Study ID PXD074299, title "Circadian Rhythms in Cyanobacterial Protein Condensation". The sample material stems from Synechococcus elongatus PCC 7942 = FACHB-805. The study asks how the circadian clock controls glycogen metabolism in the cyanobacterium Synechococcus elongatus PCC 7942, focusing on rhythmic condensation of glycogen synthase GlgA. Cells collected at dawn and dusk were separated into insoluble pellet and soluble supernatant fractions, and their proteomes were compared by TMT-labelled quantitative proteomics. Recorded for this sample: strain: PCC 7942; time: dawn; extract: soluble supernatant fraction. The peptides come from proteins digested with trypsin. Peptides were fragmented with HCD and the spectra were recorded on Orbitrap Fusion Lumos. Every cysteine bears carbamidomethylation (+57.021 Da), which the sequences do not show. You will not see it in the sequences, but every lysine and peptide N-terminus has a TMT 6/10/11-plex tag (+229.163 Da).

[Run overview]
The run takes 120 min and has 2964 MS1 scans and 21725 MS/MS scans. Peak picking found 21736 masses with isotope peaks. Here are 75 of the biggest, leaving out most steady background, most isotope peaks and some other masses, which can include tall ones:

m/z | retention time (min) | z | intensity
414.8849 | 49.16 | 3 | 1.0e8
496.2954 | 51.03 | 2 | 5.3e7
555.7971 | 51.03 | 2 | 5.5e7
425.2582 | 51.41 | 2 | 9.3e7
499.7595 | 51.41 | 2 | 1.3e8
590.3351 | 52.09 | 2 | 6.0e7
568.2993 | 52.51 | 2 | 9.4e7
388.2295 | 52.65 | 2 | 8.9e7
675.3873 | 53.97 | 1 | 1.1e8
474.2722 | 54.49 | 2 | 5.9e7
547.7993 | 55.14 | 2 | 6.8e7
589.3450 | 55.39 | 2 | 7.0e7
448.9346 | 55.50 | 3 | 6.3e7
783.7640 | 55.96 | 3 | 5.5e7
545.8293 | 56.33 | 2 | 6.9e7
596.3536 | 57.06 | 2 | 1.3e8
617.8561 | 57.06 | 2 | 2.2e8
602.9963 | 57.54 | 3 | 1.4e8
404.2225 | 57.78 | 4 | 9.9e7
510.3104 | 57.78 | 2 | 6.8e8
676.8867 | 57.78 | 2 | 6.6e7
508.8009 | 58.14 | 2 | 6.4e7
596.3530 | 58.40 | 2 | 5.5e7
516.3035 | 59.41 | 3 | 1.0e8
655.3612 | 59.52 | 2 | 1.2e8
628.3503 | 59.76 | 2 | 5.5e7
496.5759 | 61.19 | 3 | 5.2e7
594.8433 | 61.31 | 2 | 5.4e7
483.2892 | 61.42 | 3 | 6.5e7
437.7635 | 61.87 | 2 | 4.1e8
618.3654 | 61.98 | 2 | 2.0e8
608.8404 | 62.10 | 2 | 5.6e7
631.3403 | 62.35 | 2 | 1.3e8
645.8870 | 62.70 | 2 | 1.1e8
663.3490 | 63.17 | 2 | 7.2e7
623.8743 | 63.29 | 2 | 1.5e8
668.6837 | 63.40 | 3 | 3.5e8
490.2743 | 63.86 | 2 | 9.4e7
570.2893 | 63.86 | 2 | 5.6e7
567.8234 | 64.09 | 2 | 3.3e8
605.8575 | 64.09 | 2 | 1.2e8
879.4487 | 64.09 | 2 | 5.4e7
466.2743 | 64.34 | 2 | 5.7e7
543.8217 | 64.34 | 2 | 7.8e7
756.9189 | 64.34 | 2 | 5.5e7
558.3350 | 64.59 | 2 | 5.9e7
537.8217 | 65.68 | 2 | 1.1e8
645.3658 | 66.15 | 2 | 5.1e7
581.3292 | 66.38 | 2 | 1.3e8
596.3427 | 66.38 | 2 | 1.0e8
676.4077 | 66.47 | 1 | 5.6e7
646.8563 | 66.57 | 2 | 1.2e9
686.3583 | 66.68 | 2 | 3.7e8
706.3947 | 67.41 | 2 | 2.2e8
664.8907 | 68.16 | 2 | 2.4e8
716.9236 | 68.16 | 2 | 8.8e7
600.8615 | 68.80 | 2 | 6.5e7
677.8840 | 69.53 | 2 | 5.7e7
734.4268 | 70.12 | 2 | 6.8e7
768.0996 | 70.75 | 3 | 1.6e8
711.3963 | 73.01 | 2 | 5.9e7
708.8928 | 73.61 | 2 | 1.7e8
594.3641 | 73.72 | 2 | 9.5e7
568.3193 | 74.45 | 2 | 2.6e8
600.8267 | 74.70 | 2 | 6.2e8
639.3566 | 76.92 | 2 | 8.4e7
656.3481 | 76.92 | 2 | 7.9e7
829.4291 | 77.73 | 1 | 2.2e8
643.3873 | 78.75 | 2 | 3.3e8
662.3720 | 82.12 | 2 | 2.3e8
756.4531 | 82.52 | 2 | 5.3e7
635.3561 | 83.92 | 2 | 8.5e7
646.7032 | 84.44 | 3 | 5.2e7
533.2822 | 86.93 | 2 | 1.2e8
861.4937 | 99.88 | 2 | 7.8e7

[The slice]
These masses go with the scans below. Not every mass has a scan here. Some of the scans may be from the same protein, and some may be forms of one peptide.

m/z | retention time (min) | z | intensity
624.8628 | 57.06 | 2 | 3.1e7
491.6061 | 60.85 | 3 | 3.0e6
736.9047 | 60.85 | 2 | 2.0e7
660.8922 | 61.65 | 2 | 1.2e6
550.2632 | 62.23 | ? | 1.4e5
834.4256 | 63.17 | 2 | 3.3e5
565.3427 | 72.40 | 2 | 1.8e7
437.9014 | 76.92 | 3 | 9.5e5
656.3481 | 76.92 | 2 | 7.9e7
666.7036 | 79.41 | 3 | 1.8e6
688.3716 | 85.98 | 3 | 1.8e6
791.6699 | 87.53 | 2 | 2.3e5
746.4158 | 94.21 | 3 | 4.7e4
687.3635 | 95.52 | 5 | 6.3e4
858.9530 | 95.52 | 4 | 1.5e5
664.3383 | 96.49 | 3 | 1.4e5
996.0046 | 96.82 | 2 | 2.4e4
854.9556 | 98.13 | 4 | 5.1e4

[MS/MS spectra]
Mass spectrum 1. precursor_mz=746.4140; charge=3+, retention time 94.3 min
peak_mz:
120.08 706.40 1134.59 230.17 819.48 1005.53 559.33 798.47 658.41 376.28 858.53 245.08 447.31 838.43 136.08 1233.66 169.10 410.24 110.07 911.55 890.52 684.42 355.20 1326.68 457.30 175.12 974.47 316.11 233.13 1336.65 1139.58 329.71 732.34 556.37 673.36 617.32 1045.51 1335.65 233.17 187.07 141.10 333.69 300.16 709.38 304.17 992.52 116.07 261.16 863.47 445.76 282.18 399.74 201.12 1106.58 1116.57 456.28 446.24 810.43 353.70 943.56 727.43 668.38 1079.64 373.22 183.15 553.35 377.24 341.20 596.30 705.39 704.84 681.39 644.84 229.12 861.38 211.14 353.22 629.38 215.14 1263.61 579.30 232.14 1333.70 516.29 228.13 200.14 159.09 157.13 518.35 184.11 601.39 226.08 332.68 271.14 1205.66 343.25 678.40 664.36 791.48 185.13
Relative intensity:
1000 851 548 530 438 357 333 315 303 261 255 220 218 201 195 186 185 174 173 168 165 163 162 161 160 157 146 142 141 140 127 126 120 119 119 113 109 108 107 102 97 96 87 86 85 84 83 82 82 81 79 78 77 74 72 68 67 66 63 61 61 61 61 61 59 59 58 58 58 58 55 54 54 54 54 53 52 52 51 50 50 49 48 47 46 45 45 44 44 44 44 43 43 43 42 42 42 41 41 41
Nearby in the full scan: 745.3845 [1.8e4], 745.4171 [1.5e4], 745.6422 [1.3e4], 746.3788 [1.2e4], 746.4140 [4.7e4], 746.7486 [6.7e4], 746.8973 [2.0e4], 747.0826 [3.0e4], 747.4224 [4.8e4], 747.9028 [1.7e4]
Ions assigned: {"y1": 175.12, "y2": 232.14, "y5": 617.32, "y6": 732.34, "y7": 861.38, "y8": 974.47, "y9": 1045.51, "y12": 1326.68, "b1": 343.25, "b2": 457.30, "b3": 556.37, "b4": 684.42, "b5": 798.47, "b6": 911.55, "b8": 1079.64, "W immonium": 159.09, "whole tag": 230.17}
Possible sequences:
  LNVQNLPAIALEDAWQGR, 99%
From: Glutamyl-Q tRNA(Asp) synthetase (gluQ, Q5N4F9)

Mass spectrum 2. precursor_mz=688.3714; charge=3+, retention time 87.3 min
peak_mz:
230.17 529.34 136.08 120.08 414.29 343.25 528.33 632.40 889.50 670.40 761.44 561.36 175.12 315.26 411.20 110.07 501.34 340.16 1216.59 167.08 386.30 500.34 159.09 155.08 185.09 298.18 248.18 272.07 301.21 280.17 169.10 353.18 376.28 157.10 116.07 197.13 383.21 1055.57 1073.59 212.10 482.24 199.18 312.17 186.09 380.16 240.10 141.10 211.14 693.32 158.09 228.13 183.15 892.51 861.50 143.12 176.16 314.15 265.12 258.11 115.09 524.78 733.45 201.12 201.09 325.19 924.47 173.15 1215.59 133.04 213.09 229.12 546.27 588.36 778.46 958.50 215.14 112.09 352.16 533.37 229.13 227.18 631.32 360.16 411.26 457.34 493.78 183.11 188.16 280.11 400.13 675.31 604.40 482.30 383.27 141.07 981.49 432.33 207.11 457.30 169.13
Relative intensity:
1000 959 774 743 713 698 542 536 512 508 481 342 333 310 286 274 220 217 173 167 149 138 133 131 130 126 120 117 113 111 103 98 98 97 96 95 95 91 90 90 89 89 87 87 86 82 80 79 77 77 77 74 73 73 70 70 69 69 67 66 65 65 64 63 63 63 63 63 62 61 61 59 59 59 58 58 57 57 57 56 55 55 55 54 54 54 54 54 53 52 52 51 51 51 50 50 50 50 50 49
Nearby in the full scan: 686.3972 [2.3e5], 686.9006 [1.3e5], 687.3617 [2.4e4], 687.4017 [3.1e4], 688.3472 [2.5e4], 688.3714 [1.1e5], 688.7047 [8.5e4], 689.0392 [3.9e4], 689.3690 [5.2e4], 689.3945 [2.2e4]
Ions assigned: no ion series assigned
Possible sequences: no reliable match

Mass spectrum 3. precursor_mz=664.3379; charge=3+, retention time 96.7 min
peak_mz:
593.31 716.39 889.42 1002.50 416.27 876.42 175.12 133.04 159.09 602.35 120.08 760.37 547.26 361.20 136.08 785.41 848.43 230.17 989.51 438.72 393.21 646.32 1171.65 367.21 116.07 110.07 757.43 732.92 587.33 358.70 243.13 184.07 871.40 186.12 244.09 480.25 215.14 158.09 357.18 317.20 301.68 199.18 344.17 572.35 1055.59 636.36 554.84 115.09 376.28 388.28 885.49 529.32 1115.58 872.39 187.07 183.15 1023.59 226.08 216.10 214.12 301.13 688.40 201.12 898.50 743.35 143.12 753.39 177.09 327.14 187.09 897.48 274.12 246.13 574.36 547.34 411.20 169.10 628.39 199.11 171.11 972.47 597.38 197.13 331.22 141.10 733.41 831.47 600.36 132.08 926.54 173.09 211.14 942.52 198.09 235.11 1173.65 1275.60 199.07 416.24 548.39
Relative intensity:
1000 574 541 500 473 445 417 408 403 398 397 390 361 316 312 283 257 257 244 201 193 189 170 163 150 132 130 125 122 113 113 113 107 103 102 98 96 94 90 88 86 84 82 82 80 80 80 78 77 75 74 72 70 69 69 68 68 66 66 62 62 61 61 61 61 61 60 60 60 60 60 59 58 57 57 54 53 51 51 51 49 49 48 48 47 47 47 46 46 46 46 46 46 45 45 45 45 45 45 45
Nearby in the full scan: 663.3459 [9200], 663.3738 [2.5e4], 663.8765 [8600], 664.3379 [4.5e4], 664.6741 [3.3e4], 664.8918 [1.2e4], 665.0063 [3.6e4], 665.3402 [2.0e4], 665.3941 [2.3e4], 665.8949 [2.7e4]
Ions assigned: {"y1": 175.12, "y2": 361.20, "y4": 547.26, "y6": 760.37, "y7": 889.42, "y8": 1002.50, "y9": 1115.58, "b1": 317.20, "b2": 416.27, "b3": 602.35, "b4": 716.39, "b5": 876.42, "b6": 989.51, "y1-NH3": 158.09, "y2-NH3": 344.17, "y6-NH3": 743.35, "y7-H2O": 871.40, "y7-NH3": 872.39, "a2": 388.28, "a3": 574.36, "a4": 688.40, "a5": 848.43, "internal NV-CO": 186.12, "internal GE": 187.07, "internal NV": 214.12, "internal LE-CO": 215.14, "internal EN-CO": 216.10, "internal EN-H2O": 226.08, "internal LE": 243.13, "internal EN": 244.09, "internal CL-CO": 246.13, "internal CL": 274.12, "internal WN": 301.13, "internal LEN": 357.18, "C(cam) immonium": 133.04, "W immonium": 159.09, "whole tag": 230.17}
Possible sequences:
  SVWNCLLENVGEWR, 99%
From: DUF3598 domain-containing protein (Synpcc7942_0574, Q31QR3)

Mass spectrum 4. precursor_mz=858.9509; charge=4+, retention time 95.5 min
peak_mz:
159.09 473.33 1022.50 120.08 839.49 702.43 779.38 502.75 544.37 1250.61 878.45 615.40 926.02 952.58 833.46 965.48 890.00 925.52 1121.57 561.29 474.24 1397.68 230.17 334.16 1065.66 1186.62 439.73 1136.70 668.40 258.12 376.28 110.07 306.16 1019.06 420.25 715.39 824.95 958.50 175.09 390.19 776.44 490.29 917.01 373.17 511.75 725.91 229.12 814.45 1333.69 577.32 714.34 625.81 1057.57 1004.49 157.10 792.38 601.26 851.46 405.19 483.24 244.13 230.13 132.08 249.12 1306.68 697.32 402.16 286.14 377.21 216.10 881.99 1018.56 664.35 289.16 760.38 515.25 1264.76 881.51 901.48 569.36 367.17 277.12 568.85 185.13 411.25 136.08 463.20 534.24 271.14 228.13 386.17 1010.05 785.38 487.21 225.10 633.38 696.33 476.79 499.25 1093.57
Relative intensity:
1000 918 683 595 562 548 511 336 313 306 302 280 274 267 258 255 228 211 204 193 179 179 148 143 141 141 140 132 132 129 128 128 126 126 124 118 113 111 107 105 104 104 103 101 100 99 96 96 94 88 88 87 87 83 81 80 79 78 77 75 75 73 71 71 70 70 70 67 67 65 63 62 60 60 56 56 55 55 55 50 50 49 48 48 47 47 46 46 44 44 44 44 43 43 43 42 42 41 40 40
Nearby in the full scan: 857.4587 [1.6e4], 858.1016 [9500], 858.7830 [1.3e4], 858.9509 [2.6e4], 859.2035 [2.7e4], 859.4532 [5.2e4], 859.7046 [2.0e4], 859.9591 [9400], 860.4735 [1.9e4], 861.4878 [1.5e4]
Ions assigned: {"y1": 376.28, "y2": 473.33, "y3": 544.37, "y4": 615.40, "y5": 702.43, "y6": 839.49, "y6(2+)": 420.25, "y7": 952.58, "y7(2+)": 476.79, "y8": 1065.66, "y9": 1136.70, "y9(2+)": 568.85, "y10": 1264.76, "y11(2+)": 668.40, "y12(2+)": 725.91, "y13(2+)": 776.44, "y14(2+)": 833.46, "y15(2+)": 890.00, "y16(2+)": 925.52, "y17(2+)": 1018.56, "b1": 377.21, "b2": 490.29, "b3": 577.32, "b4": 664.35, "b5": 779.38, "b6": 878.45, "b7": 965.48, "b8": 1022.50, "b9": 1121.57, "b10": 1250.61, "b11": 1397.68, "y6-H2O(2+)": 411.25, "y14-NH3(2+)": 824.95, "y16-NH3(2+)": 917.01, "y17-NH3(2+)": 1010.05, "b5-CH4SO": 715.39, "b6-CH4SO": 814.45, "b7-CH4SO": 901.48, "b8-CH4SO": 958.50, "b8-H2O": 1004.49, "b9-CH4SO": 1057.57, "b10-CH4SO": 1186.62, "b11-CH4SO": 1333.69, "a9": 1093.57, "internal GV": 157.10, "internal AL": 185.13, "internal NT": 216.10, "internal HS": 225.10, "internal LN": 228.13, "internal VE": 229.12, "internal WA-CO": 230.13, "internal VSG": 244.13, "internal EF-CO": 249.12, "internal WA": 258.12, "internal AQA": 271.14, "internal EF": 277.12, "internal GVE": 286.14, "internal FW-CO": 306.16, "internal FW": 334.16, "internal HSAA": 367.17, "internal SGVE": 373.17, "internal DAQA": 386.17, "internal NTDA": 402.16, "internal FWA": 405.19, "internal EFW": 463.20, "internal EFWA": 534.24, "H immonium": 110.07, "F immonium": 120.08, "W immonium": 159.09, "whole tag": 230.17, "y9(2+) isotope": 569.36, "y16(2+) isotope": 926.02, "y17(2+) isotope": 1019.06}
Possible sequences:
  M[Oxidation]ISSDVSGVEFWALNTDAQALLHSAAPK, 99%
From: Cell division protein FtsZ (ftsZ, O85785)

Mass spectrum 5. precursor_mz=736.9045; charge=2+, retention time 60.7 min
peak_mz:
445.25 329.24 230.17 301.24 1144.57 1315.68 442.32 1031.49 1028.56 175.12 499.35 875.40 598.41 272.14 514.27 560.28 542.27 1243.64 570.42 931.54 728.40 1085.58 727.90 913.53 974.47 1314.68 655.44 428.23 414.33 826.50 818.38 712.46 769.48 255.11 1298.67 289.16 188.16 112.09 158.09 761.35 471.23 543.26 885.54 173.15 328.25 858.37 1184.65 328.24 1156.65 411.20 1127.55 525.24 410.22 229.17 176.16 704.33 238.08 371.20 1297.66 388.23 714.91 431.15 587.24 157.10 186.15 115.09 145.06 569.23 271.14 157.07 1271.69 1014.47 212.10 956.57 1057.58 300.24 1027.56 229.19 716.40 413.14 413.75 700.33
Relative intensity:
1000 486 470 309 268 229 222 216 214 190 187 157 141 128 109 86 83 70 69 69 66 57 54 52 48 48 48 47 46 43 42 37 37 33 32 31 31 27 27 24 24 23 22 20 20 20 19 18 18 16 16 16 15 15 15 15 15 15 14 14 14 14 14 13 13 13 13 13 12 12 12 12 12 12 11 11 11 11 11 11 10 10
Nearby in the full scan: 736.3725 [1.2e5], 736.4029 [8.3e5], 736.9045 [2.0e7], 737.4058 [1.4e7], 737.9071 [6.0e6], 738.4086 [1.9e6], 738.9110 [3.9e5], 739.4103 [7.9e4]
Ions assigned: {"y1": 175.12, "y2": 289.16, "y3": 388.23, "y4": 445.25, "y5": 560.28, "y7": 704.33, "y8": 761.35, "y9": 818.38, "y10": 875.40, "y11": 974.47, "y12": 1031.49, "y13": 1144.57, "b1": 329.24, "b2": 442.32, "b3": 499.35, "b4": 598.41, "b5": 655.44, "b6": 712.46, "b7": 769.48, "b8": 826.50, "b9": 913.53, "b10": 1028.56, "b11": 1085.58, "b12": 1184.65, "y1-NH3": 158.09, "y2-NH3": 272.14, "y3-NH3": 371.20, "y4-NH3": 428.23, "y5-NH3": 543.26, "y10-NH3": 858.37, "y12-NH3": 1014.47, "y13-NH3": 1127.55, "a1": 301.24, "a2": 414.33, "a4": 570.42, "a9": 885.54, "a11": 1057.58, "a12": 1156.65, "precursor-H2O(2+)": 727.90, "precursor-NH3(2+)": 728.40, "internal GS": 145.06, "internal GV": 157.10, "internal GVN": 271.14, "R-NH3 immonium": 112.09, "whole tag": 230.17}
Possible sequences:
  VIGVGGGGSN[Deamidated]GVNR, 99%
From: Cell division protein FtsZ (ftsZ, O85785)

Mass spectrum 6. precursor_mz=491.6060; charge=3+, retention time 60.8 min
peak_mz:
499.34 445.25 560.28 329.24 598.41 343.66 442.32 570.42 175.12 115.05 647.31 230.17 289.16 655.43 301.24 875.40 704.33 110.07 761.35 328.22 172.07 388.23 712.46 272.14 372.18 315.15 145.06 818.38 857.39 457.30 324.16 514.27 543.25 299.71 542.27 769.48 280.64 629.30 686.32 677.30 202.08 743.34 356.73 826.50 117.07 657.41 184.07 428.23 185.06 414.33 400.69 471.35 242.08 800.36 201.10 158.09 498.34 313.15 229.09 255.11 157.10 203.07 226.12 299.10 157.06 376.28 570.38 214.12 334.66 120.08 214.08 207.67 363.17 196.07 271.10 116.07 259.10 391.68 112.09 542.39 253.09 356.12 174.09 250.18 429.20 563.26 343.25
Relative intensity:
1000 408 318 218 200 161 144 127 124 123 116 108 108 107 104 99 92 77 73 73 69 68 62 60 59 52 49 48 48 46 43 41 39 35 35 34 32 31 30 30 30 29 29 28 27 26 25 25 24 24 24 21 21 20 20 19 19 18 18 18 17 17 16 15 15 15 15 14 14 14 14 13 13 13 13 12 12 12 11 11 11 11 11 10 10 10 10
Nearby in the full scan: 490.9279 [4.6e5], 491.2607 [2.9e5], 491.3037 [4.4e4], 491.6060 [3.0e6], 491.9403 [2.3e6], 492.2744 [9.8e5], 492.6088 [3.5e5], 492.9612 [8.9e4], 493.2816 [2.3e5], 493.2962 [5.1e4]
Same neutral mass as scan 5, in a different charge state and at about the same time. Shared peaks include scan 5's y2, y3, y4, y5, y7, y8, y9 and y10.
Ions assigned: {"y1": 175.12, "y2": 289.16, "y3": 388.23, "y4": 445.25, "y5": 560.28, "y5(2+)": 280.64, "y6": 647.31, "y6(2+)": 324.16, "y7": 704.33, "y8": 761.35, "y9": 818.38, "y10": 875.40, "b1": 329.24, "b2": 442.32, "b3": 499.34, "b4": 598.41, "b5": 655.43, "b6": 712.46, "b7": 769.48, "b8": 826.50, "y1-NH3": 158.09, "y2-NH3": 272.14, "y4-NH3": 428.23, "y5-NH3": 543.25, "y6-H2O": 629.30, "y6-H2O(2+)": 315.15, "y7-H2O": 686.32, "y7-H2O(2+)": 343.66, "y8-H2O": 743.34, "y8-H2O(2+)": 372.18, "y9-H2O": 800.36, "y9-H2O(2+)": 400.69, "y10-H2O": 857.39, "y10-H2O(2+)": 429.20, "a1": 301.24, "a2": 414.33, "a3": 471.35, "a4": 570.42, "internal GG": 115.05, "internal GS-CO": 117.07, "internal GS": 145.06, "internal GV": 157.10, "internal GGG": 172.07, "internal GGS-H2O": 184.07, "internal SN[Deamidated]-H2O": 185.06, "internal GGS": 202.08, "internal SN[Deamidated]": 203.07, "internal VN": 214.12, "internal GGGG": 229.09, "internal GGGS": 259.10, "R-NH3 immonium": 112.09, "whole tag": 230.17}
Possible sequences:
  VIGVGGGGSN[Deamidated]GVNR, 99%
From: Cell division protein FtsZ (ftsZ, O85785)

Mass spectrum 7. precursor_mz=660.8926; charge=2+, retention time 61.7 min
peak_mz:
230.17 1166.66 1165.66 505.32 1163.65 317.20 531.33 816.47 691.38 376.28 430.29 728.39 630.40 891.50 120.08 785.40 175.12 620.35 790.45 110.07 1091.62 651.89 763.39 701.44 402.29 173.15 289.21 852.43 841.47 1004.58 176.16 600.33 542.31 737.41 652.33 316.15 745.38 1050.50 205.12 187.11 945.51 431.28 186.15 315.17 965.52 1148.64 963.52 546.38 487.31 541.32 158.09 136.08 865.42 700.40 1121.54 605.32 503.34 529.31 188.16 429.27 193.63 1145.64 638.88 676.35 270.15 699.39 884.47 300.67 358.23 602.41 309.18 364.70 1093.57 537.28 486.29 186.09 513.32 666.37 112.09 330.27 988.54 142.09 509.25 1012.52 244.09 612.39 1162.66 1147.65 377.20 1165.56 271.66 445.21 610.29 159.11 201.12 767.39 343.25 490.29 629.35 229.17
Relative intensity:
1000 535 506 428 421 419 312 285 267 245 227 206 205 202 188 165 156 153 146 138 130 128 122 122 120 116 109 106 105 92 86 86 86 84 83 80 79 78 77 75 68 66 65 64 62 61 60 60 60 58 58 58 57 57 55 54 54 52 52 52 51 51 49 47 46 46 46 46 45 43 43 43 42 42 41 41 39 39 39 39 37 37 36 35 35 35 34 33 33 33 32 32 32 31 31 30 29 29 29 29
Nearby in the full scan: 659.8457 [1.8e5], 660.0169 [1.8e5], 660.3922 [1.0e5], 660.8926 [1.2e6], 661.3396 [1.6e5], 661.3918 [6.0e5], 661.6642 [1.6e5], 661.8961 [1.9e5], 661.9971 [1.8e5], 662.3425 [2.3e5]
Ions assigned: {"y1": 376.28, "y2": 505.32, "y3": 620.35, "y4": 691.38, "y5": 790.45, "y6": 891.50, "y7": 1004.58, "b1": 317.20, "b2": 430.29, "b3": 531.33, "b4": 630.40, "b5": 701.44, "b6": 816.47, "b7": 945.51, "y2-H2O": 487.31, "b3-H2O": 513.32, "b4-H2O": 612.39, "a1": 289.21, "a2": 402.29, "a3": 503.34, "a4": 602.41, "precursor-H2O(2+)": 651.89, "whole tag": 230.17, "b2 isotope": 431.28}
Possible sequences:
  SLTVADEK, 99%
From: Chaperonin GroEL 2 (groEL2, Q5N3T6)

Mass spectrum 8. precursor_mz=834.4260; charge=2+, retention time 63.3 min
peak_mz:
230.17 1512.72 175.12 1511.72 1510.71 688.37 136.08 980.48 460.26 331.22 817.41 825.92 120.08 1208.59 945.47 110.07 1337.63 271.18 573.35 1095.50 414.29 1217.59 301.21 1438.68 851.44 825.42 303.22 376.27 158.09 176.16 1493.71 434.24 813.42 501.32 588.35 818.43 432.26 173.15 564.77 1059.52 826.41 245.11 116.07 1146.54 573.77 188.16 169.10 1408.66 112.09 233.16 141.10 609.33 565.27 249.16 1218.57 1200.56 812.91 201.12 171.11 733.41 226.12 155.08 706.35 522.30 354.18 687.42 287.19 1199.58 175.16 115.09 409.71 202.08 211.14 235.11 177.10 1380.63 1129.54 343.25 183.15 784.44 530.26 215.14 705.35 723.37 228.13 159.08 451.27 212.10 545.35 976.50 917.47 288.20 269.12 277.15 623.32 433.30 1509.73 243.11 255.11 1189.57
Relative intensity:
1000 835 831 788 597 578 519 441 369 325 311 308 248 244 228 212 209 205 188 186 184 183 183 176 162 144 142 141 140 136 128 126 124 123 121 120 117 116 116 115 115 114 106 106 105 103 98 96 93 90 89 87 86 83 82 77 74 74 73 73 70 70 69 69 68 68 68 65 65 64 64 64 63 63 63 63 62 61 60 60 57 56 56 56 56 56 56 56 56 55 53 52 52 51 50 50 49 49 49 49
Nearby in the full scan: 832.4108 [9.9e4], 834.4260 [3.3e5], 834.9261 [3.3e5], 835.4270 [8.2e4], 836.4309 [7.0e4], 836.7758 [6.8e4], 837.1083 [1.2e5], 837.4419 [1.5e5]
Ions assigned: {"y1": 175.12, "y2": 288.20, "y3": 451.27, "y4": 522.30, "y5": 609.33, "y6": 723.37, "y7": 851.44, "y8": 980.48, "y9": 1095.50, "y10": 1208.59, "y11": 1337.63, "b1": 331.22, "b2": 460.26, "b3": 573.35, "b4": 688.37, "b5": 817.41, "b6": 945.47, "b7": 1059.52, "b8": 1146.54, "b9": 1217.59, "y1-NH3": 158.09, "y2-NH3": 271.18, "y3-NH3": 434.24, "y6-NH3": 706.35, "b9-H2O": 1199.58, "b9-NH3": 1200.56, "a1": 303.22, "a2": 432.26, "a3": 545.35, "a6": 917.47, "a9": 1189.57, "precursor-H2O(2+)": 825.42, "precursor-NH3(2+)": 825.92, "internal SA": 159.08, "internal NS": 202.08, "internal AY": 235.11, "internal QN": 243.11, "internal YL-CO": 249.16, "internal YL": 277.15, "R-NH3 immonium": 112.09, "Y immonium": 136.08, "whole tag": 230.17, "precursor-NH3(2+) isotope": 826.41, "b9 isotope": 1218.57}
Possible sequences:
  TELDEQNSAYLR, 99%
From: Protein GrpE (grpE, Q59984)

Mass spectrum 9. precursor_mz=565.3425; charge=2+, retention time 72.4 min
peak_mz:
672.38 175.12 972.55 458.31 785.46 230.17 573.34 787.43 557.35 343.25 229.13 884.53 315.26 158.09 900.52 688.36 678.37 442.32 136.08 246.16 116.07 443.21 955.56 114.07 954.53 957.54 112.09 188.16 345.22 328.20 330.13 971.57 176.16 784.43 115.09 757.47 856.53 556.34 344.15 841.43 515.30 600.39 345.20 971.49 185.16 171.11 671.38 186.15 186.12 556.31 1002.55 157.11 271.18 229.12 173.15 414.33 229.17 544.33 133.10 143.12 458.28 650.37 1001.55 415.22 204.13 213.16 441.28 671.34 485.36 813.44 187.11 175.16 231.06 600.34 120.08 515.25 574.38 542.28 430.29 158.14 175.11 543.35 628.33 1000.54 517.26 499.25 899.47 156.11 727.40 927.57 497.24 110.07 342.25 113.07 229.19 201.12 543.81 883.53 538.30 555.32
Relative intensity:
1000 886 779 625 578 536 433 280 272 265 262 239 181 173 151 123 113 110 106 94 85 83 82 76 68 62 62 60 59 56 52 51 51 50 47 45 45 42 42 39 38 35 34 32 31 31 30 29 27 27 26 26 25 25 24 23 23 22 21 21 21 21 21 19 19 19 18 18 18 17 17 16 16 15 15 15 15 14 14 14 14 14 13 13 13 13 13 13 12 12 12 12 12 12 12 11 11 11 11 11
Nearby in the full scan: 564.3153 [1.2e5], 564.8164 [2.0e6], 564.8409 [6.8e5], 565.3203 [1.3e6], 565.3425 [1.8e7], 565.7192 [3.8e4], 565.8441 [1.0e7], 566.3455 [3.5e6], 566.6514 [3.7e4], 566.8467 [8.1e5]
Ions assigned: {"y1": 175.12, "y2": 246.16, "y3": 345.22, "y4": 458.31, "y5": 573.34, "y6": 688.36, "y7": 787.43, "b1": 343.25, "b2": 442.32, "b3": 557.35, "b4": 672.38, "b5": 785.46, "b6": 884.53, "y1-H2O": 157.11, "y1-NH3": 158.09, "y2-NH3": 229.13, "y3-NH3": 328.20, "y4-NH3": 441.28, "y5-H2O": 555.32, "y5-NH3": 556.31, "y6-NH3": 671.34, "a1": 315.26, "a2": 414.33, "a5": 757.47, "a6": 856.53, "precursor-H2O(2+)": 556.34, "internal VA-CO": 143.12, "internal VA": 171.11, "internal LV-CO": 185.16, "internal DL-CO": 201.12, "internal LV": 213.16, "internal DL": 229.12, "internal DD": 231.06, "internal VDD": 330.13, "internal DDL": 344.15, "internal VDDL": 443.21, "R-NH3 immonium": 112.09, "whole tag": 230.17}
Possible sequences:
  LVDDLVAR, 99%
From: Uncharacterized protein (Synpcc7942_2380, Q31KK9)
Looks chimeric with: DIGYYLR/2 at m/z 564.82, with b2 458.28, b3 515.30, b4 678.37, y6 784.43, b5 841.43, b6 954.53

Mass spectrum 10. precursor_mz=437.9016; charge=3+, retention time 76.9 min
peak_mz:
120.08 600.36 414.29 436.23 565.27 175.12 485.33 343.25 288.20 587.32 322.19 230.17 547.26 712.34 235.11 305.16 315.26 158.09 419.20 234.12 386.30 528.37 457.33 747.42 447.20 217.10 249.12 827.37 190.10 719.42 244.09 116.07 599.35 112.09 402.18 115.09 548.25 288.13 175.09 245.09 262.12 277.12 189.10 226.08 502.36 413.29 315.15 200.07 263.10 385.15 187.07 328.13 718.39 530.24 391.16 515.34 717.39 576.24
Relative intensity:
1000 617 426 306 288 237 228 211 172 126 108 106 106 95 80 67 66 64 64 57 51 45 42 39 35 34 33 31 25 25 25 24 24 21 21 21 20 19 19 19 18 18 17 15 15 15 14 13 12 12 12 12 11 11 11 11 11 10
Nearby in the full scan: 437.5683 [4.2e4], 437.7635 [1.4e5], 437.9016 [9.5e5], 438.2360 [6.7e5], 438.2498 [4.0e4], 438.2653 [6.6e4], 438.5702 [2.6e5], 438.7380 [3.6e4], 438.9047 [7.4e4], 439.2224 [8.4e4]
Ions assigned: {"y1": 175.12, "y2": 322.19, "y3": 436.23, "y4": 565.27, "y5": 712.34, "y6": 827.37, "b1": 343.25, "b2": 414.29, "b3": 485.33, "b4": 600.36, "b5": 747.42, "y1-NH3": 158.09, "y2-NH3": 305.16, "y3-NH3": 419.20, "y4-H2O": 547.26, "a1": 315.26, "a2": 386.30, "a3": 457.33, "a5": 719.42, "internal AD": 187.07, "internal EN-H2O": 226.08, "internal NF-CO": 234.12, "internal DF-CO": 235.11, "internal EN": 244.09, "internal FE-CO": 249.12, "internal NF": 262.12, "internal DF": 263.10, "internal FE": 277.12, "internal FEN": 391.16, "R-NH3 immonium": 112.09, "F immonium": 120.08, "whole tag": 230.17}
Possible sequences:
  LAADFENFR, 99%
From: Protein GrpE (grpE, Q59984)

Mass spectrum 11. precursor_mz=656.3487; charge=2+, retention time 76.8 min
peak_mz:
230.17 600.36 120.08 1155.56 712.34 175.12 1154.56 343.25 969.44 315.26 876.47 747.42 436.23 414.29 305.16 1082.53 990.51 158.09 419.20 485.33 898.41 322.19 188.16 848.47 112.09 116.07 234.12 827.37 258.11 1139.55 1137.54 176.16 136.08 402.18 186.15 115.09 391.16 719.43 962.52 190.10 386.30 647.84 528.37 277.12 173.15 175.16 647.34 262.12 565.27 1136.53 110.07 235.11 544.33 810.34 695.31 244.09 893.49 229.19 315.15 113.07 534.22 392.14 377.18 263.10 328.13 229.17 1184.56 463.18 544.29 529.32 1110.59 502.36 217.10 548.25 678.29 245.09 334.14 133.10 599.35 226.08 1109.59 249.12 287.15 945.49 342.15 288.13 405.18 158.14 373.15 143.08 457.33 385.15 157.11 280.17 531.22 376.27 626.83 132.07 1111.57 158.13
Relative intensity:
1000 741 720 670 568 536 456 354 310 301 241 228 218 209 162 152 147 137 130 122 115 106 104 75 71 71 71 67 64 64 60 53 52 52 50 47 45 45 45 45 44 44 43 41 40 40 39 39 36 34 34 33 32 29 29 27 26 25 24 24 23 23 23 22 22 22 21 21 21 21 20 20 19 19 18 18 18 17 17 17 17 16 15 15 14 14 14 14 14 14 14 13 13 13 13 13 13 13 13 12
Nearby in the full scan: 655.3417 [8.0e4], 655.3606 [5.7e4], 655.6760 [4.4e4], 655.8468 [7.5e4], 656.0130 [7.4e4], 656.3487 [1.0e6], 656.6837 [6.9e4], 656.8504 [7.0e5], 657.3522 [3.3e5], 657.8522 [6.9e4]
Same neutral mass as scan 10, in a different charge state and at about the same time. Recurring here: that scan's b4, b5, y1, y2, y3, y4, y5 and y6.
Ions assigned: {"y1": 175.12, "y2": 322.19, "y3": 436.23, "y4": 565.27, "y5": 712.34, "y6": 827.37, "y7": 898.41, "y8": 969.44, "b1": 343.25, "b2": 414.29, "b3": 485.33, "b4": 600.36, "b5": 747.42, "b6": 876.47, "b7": 990.51, "y1-H2O": 157.11, "y1-NH3": 158.09, "y2-NH3": 305.16, "y3-NH3": 419.20, "y4-NH3": 548.25, "y5-NH3": 695.31, "y6-NH3": 810.34, "a1": 315.26, "a2": 386.30, "a3": 457.33, "a5": 719.43, "a6": 848.47, "a7": 962.52, "precursor-H2O(2+)": 647.34, "precursor-NH3(2+)": 647.84, "internal AA-CO": 115.09, "internal AA": 143.08, "internal EN-H2O": 226.08, "internal NF-CO": 234.12, "internal DF-CO": 235.11, "internal EN": 244.09, "internal FE-CO": 249.12, "internal AAD": 258.11, "internal NF": 262.12, "internal DF": 263.10, "internal FE": 277.12, "internal ADF": 334.14, "internal FEN-H2O": 373.15, "internal FEN": 391.16, "internal DFE": 392.14, "internal AADF": 405.18, "internal ADFE": 463.18, "R-NH3 immonium": 112.09, "F immonium": 120.08, "whole tag": 230.17}
Possible sequences:
  LAADFENFR, 99%
From: Protein GrpE (grpE, Q59984)

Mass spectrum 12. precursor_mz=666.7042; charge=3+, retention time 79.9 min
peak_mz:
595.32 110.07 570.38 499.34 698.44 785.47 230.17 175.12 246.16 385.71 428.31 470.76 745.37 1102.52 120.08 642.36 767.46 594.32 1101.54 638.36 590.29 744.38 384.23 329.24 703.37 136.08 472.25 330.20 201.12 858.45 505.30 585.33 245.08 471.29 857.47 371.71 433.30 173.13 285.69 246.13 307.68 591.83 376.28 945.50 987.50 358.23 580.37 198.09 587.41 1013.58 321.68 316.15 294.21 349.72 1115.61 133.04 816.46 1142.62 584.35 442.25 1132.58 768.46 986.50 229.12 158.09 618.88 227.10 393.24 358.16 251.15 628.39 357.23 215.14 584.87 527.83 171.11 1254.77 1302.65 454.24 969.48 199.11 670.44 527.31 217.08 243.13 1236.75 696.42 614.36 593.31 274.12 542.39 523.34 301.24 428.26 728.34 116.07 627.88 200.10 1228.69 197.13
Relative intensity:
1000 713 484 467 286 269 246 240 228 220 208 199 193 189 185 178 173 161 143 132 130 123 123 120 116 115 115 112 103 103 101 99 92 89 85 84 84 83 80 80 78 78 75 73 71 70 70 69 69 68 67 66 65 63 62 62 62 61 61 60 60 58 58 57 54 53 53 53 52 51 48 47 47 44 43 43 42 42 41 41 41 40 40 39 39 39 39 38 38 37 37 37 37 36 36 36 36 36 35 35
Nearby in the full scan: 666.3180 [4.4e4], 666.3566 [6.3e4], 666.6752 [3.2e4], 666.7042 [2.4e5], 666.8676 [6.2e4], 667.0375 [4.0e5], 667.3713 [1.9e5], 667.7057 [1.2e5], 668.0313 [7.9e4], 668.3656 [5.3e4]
Ions assigned: {"y1": 175.12, "y2": 246.16, "y6": 590.29, "y7": 703.37, "y8": 816.46, "y9": 945.50, "y11": 1115.61, "y12": 1228.69, "b1": 358.23, "b2": 505.30, "b3": 642.36, "b3(2+)": 321.68, "b4(2+)": 385.71, "b5(2+)": 442.25, "b6(2+)": 470.76, "b7(2+)": 527.31, "b8(2+)": 591.83, "y1-NH3": 158.09, "a3": 614.36, "H immonium": 110.07, "F immonium": 120.08, "whole tag": 230.17}
Possible sequences:
  QFHQLGLELLGTADAR, 99%
From: Histidine--tRNA ligase (hisS, Q31KX6)

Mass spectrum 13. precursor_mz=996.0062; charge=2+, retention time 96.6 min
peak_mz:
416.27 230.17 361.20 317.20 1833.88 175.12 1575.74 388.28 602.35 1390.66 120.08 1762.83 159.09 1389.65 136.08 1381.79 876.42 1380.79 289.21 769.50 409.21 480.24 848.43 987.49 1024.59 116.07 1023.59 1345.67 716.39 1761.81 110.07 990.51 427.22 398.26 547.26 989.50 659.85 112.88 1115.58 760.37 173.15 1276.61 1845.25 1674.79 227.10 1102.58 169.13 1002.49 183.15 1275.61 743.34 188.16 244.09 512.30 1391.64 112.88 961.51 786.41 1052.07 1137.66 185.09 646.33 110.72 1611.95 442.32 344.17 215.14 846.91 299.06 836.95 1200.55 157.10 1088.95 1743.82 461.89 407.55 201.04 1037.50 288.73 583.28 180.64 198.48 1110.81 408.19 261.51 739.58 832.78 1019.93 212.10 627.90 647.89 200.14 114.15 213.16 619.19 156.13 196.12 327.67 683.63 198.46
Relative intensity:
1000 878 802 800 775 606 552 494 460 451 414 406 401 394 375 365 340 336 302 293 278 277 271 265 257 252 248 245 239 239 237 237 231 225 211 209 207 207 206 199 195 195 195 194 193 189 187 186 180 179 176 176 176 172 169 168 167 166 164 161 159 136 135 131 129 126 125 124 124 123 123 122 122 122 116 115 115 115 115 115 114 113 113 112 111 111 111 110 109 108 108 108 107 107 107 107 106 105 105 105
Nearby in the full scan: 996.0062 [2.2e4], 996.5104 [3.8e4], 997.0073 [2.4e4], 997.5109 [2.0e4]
The same neutral mass as scan 3, at another charge and at about the same time. Recurring here: scan 3's b5, b6, y1, y2, y4, y6, y8 and y9.
Ions assigned: {"y1": 175.12, "y2": 361.20, "y4": 547.26, "y5": 646.33, "y6": 760.37, "y8": 1002.49, "y9": 1115.58, "y10": 1275.61, "y11": 1389.65, "y12": 1575.74, "y13": 1674.79, "b1": 317.20, "b2": 416.27, "b3": 602.35, "b4": 716.39, "b5": 876.42, "b6": 989.50, "b7": 1102.58, "b9": 1345.67, "y2-NH3": 344.17, "y6-NH3": 743.34, "b2-H2O": 398.26, "a1": 289.21, "a2": 388.28, "a5": 848.43, "a6": 961.51, "precursor-NH3(2+)": 987.49, "W immonium": 159.09, "whole tag": 230.17, "b6 isotope": 990.51, "y10 isotope": 1276.61, "y11 isotope": 1390.66}
Possible sequences:
  SVWNCLLENVGEWR, 99%
From: DUF3598 domain-containing protein (Synpcc7942_0574, Q31QR3)

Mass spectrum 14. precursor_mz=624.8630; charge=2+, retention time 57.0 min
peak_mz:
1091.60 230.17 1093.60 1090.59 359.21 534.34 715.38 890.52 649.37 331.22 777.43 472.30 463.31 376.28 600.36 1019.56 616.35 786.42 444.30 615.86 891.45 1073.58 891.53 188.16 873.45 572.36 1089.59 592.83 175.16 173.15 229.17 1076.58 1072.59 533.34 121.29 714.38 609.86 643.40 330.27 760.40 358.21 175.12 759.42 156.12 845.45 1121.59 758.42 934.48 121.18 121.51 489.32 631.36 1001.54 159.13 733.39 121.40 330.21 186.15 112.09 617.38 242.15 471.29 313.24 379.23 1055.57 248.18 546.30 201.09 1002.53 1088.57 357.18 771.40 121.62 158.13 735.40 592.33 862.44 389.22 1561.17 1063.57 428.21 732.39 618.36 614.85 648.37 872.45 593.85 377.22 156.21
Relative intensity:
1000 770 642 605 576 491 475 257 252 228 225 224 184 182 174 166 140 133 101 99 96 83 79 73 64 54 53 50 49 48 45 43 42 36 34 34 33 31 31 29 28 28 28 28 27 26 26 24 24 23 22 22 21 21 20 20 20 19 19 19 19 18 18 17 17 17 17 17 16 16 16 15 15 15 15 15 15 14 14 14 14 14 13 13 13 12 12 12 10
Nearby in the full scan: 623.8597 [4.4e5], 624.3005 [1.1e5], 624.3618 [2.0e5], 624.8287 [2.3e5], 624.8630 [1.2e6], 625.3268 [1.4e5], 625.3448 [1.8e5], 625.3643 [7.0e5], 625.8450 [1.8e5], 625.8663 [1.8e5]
Ions assigned: {"y1": 376.28, "y2": 463.31, "y3": 534.34, "y4": 649.37, "y5": 777.43, "y5(2+)": 389.22, "y6": 890.52, "b1": 359.21, "b2": 472.30, "b3": 600.36, "b4": 715.38, "b5": 786.42, "b6": 873.45, "y4-H2O": 631.36, "y5-H2O": 759.42, "y5-NH3": 760.40, "a1": 331.22, "a2": 444.30, "a3": 572.36, "a5": 758.42, "a6": 845.45, "precursor-H2O(2+)": 615.86, "precursor-NH3(2+)": 616.35, "internal LQ": 242.15, "internal LQD": 357.18, "internal LQDA": 428.21, "whole tag": 230.17, "y6 isotope": 891.53}
Possible sequences:
  ELQDASK, 99%
From: SpoVT-AbrB domain-containing protein (Synpcc7942_2255, Q31KY4)

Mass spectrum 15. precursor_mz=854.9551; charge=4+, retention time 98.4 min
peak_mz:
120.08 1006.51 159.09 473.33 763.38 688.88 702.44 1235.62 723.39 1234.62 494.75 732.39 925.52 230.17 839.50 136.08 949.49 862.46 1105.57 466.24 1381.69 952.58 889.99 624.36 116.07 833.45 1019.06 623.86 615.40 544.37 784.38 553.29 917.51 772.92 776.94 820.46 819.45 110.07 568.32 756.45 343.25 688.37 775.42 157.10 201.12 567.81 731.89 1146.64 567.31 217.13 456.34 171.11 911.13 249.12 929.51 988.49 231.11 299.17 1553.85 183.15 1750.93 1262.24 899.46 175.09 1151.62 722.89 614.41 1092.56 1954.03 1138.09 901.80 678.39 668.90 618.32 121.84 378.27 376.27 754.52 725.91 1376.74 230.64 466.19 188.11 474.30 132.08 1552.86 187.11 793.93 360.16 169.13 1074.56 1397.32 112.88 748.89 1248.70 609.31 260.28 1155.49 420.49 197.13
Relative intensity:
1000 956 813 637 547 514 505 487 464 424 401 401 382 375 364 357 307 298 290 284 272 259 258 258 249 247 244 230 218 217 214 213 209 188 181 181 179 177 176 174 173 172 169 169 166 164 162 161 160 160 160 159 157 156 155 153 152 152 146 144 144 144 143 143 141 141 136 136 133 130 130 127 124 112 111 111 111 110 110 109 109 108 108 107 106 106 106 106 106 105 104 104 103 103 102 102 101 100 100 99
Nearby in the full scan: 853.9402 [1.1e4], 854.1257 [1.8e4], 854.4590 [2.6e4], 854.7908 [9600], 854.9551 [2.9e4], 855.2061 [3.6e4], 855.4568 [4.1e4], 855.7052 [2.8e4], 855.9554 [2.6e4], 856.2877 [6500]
Relative to scan 4, the neutral mass is about 15.98 Da lighter. Recurring here: scan 4's y4, y5, y6, y7, y12(2+), y14(2+), y15(2+) and y16(2+). Moved by the same mass: that scan's b2 to 474.30, b5 to 763.38, b6 to 862.46, b7 to 949.49, b8 to 1006.51.
Ions assigned: {"y1": 376.27, "y2": 473.33, "y3": 544.37, "y4": 615.40, "y5": 702.44, "y6": 839.50, "y7": 952.58, "y12(2+)": 725.91, "y14(2+)": 833.45, "y15(2+)": 889.99, "y16(2+)": 925.52, "b2": 474.30, "b5": 763.38, "b6": 862.46, "b7": 949.49, "b8": 1006.51, "b9": 1105.57, "b10": 1234.62, "b11": 1381.69, "b8-H2O": 988.49, "internal GV": 157.10, "internal VS": 187.11, "internal IS": 201.12, "internal ALN": 299.17, "H immonium": 110.07, "F immonium": 120.08, "W immonium": 159.09, "whole tag": 230.17, "b10 isotope": 1235.62}
Possible sequences:
  MISSDVSGVEFWALNTDAQALLHSAAPK, 99%
From: Cell division protein FtsZ (ftsZ, O85785)

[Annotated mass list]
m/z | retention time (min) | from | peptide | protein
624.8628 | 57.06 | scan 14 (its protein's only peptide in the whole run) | ELQDASK | SpoVT-AbrB domain-containing protein (Q31KY4) (rests on one peptide)
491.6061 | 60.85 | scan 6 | VIGVGGGGSN[Deamidated]GVNR | ftsZ
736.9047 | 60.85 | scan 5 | VIGVGGGGSN[Deamidated]GVNR | ftsZ
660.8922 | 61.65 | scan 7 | SLTVADEK | groEL2
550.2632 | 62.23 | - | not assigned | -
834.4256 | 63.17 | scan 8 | TELDEQNSAYLR | grpE
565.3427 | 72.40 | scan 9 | LVDDLVAR | Uncharacterized protein (Q31KK9)
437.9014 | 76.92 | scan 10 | LAADFENFR | grpE
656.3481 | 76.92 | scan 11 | LAADFENFR | grpE
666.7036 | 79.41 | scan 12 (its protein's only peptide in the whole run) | QFHQLGLELLGTADAR | hisS (rests on one peptide)
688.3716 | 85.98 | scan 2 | not assigned | -
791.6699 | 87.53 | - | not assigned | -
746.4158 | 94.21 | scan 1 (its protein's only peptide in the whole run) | LNVQNLPAIALEDAWQGR | gluQ (rests on one peptide)
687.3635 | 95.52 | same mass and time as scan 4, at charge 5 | M[Oxidation]ISSDVSGVEFWALNTDAQALLHSAAPK | ftsZ
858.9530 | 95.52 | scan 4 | M[Oxidation]ISSDVSGVEFWALNTDAQALLHSAAPK | ftsZ
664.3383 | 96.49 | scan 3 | SVWNCLLENVGEWR | DUF3598 domain-containing protein (Q31QR3)
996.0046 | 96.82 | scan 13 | SVWNCLLENVGEWR | DUF3598 domain-containing protein (Q31QR3)
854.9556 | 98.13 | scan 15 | MISSDVSGVEFWALNTDAQALLHSAAPK | ftsZ

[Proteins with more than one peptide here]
- Scans 4, 5, 6 and 15: 2 peptides of Cell division protein FtsZ (ftsZ, O85785). These scans cover residues 42-83 of its 393 residues.
- Scans 8, 10 and 11: 2 peptides of Protein GrpE (grpE, Q59984). These scans cover residues 55-75 of its 207 residues.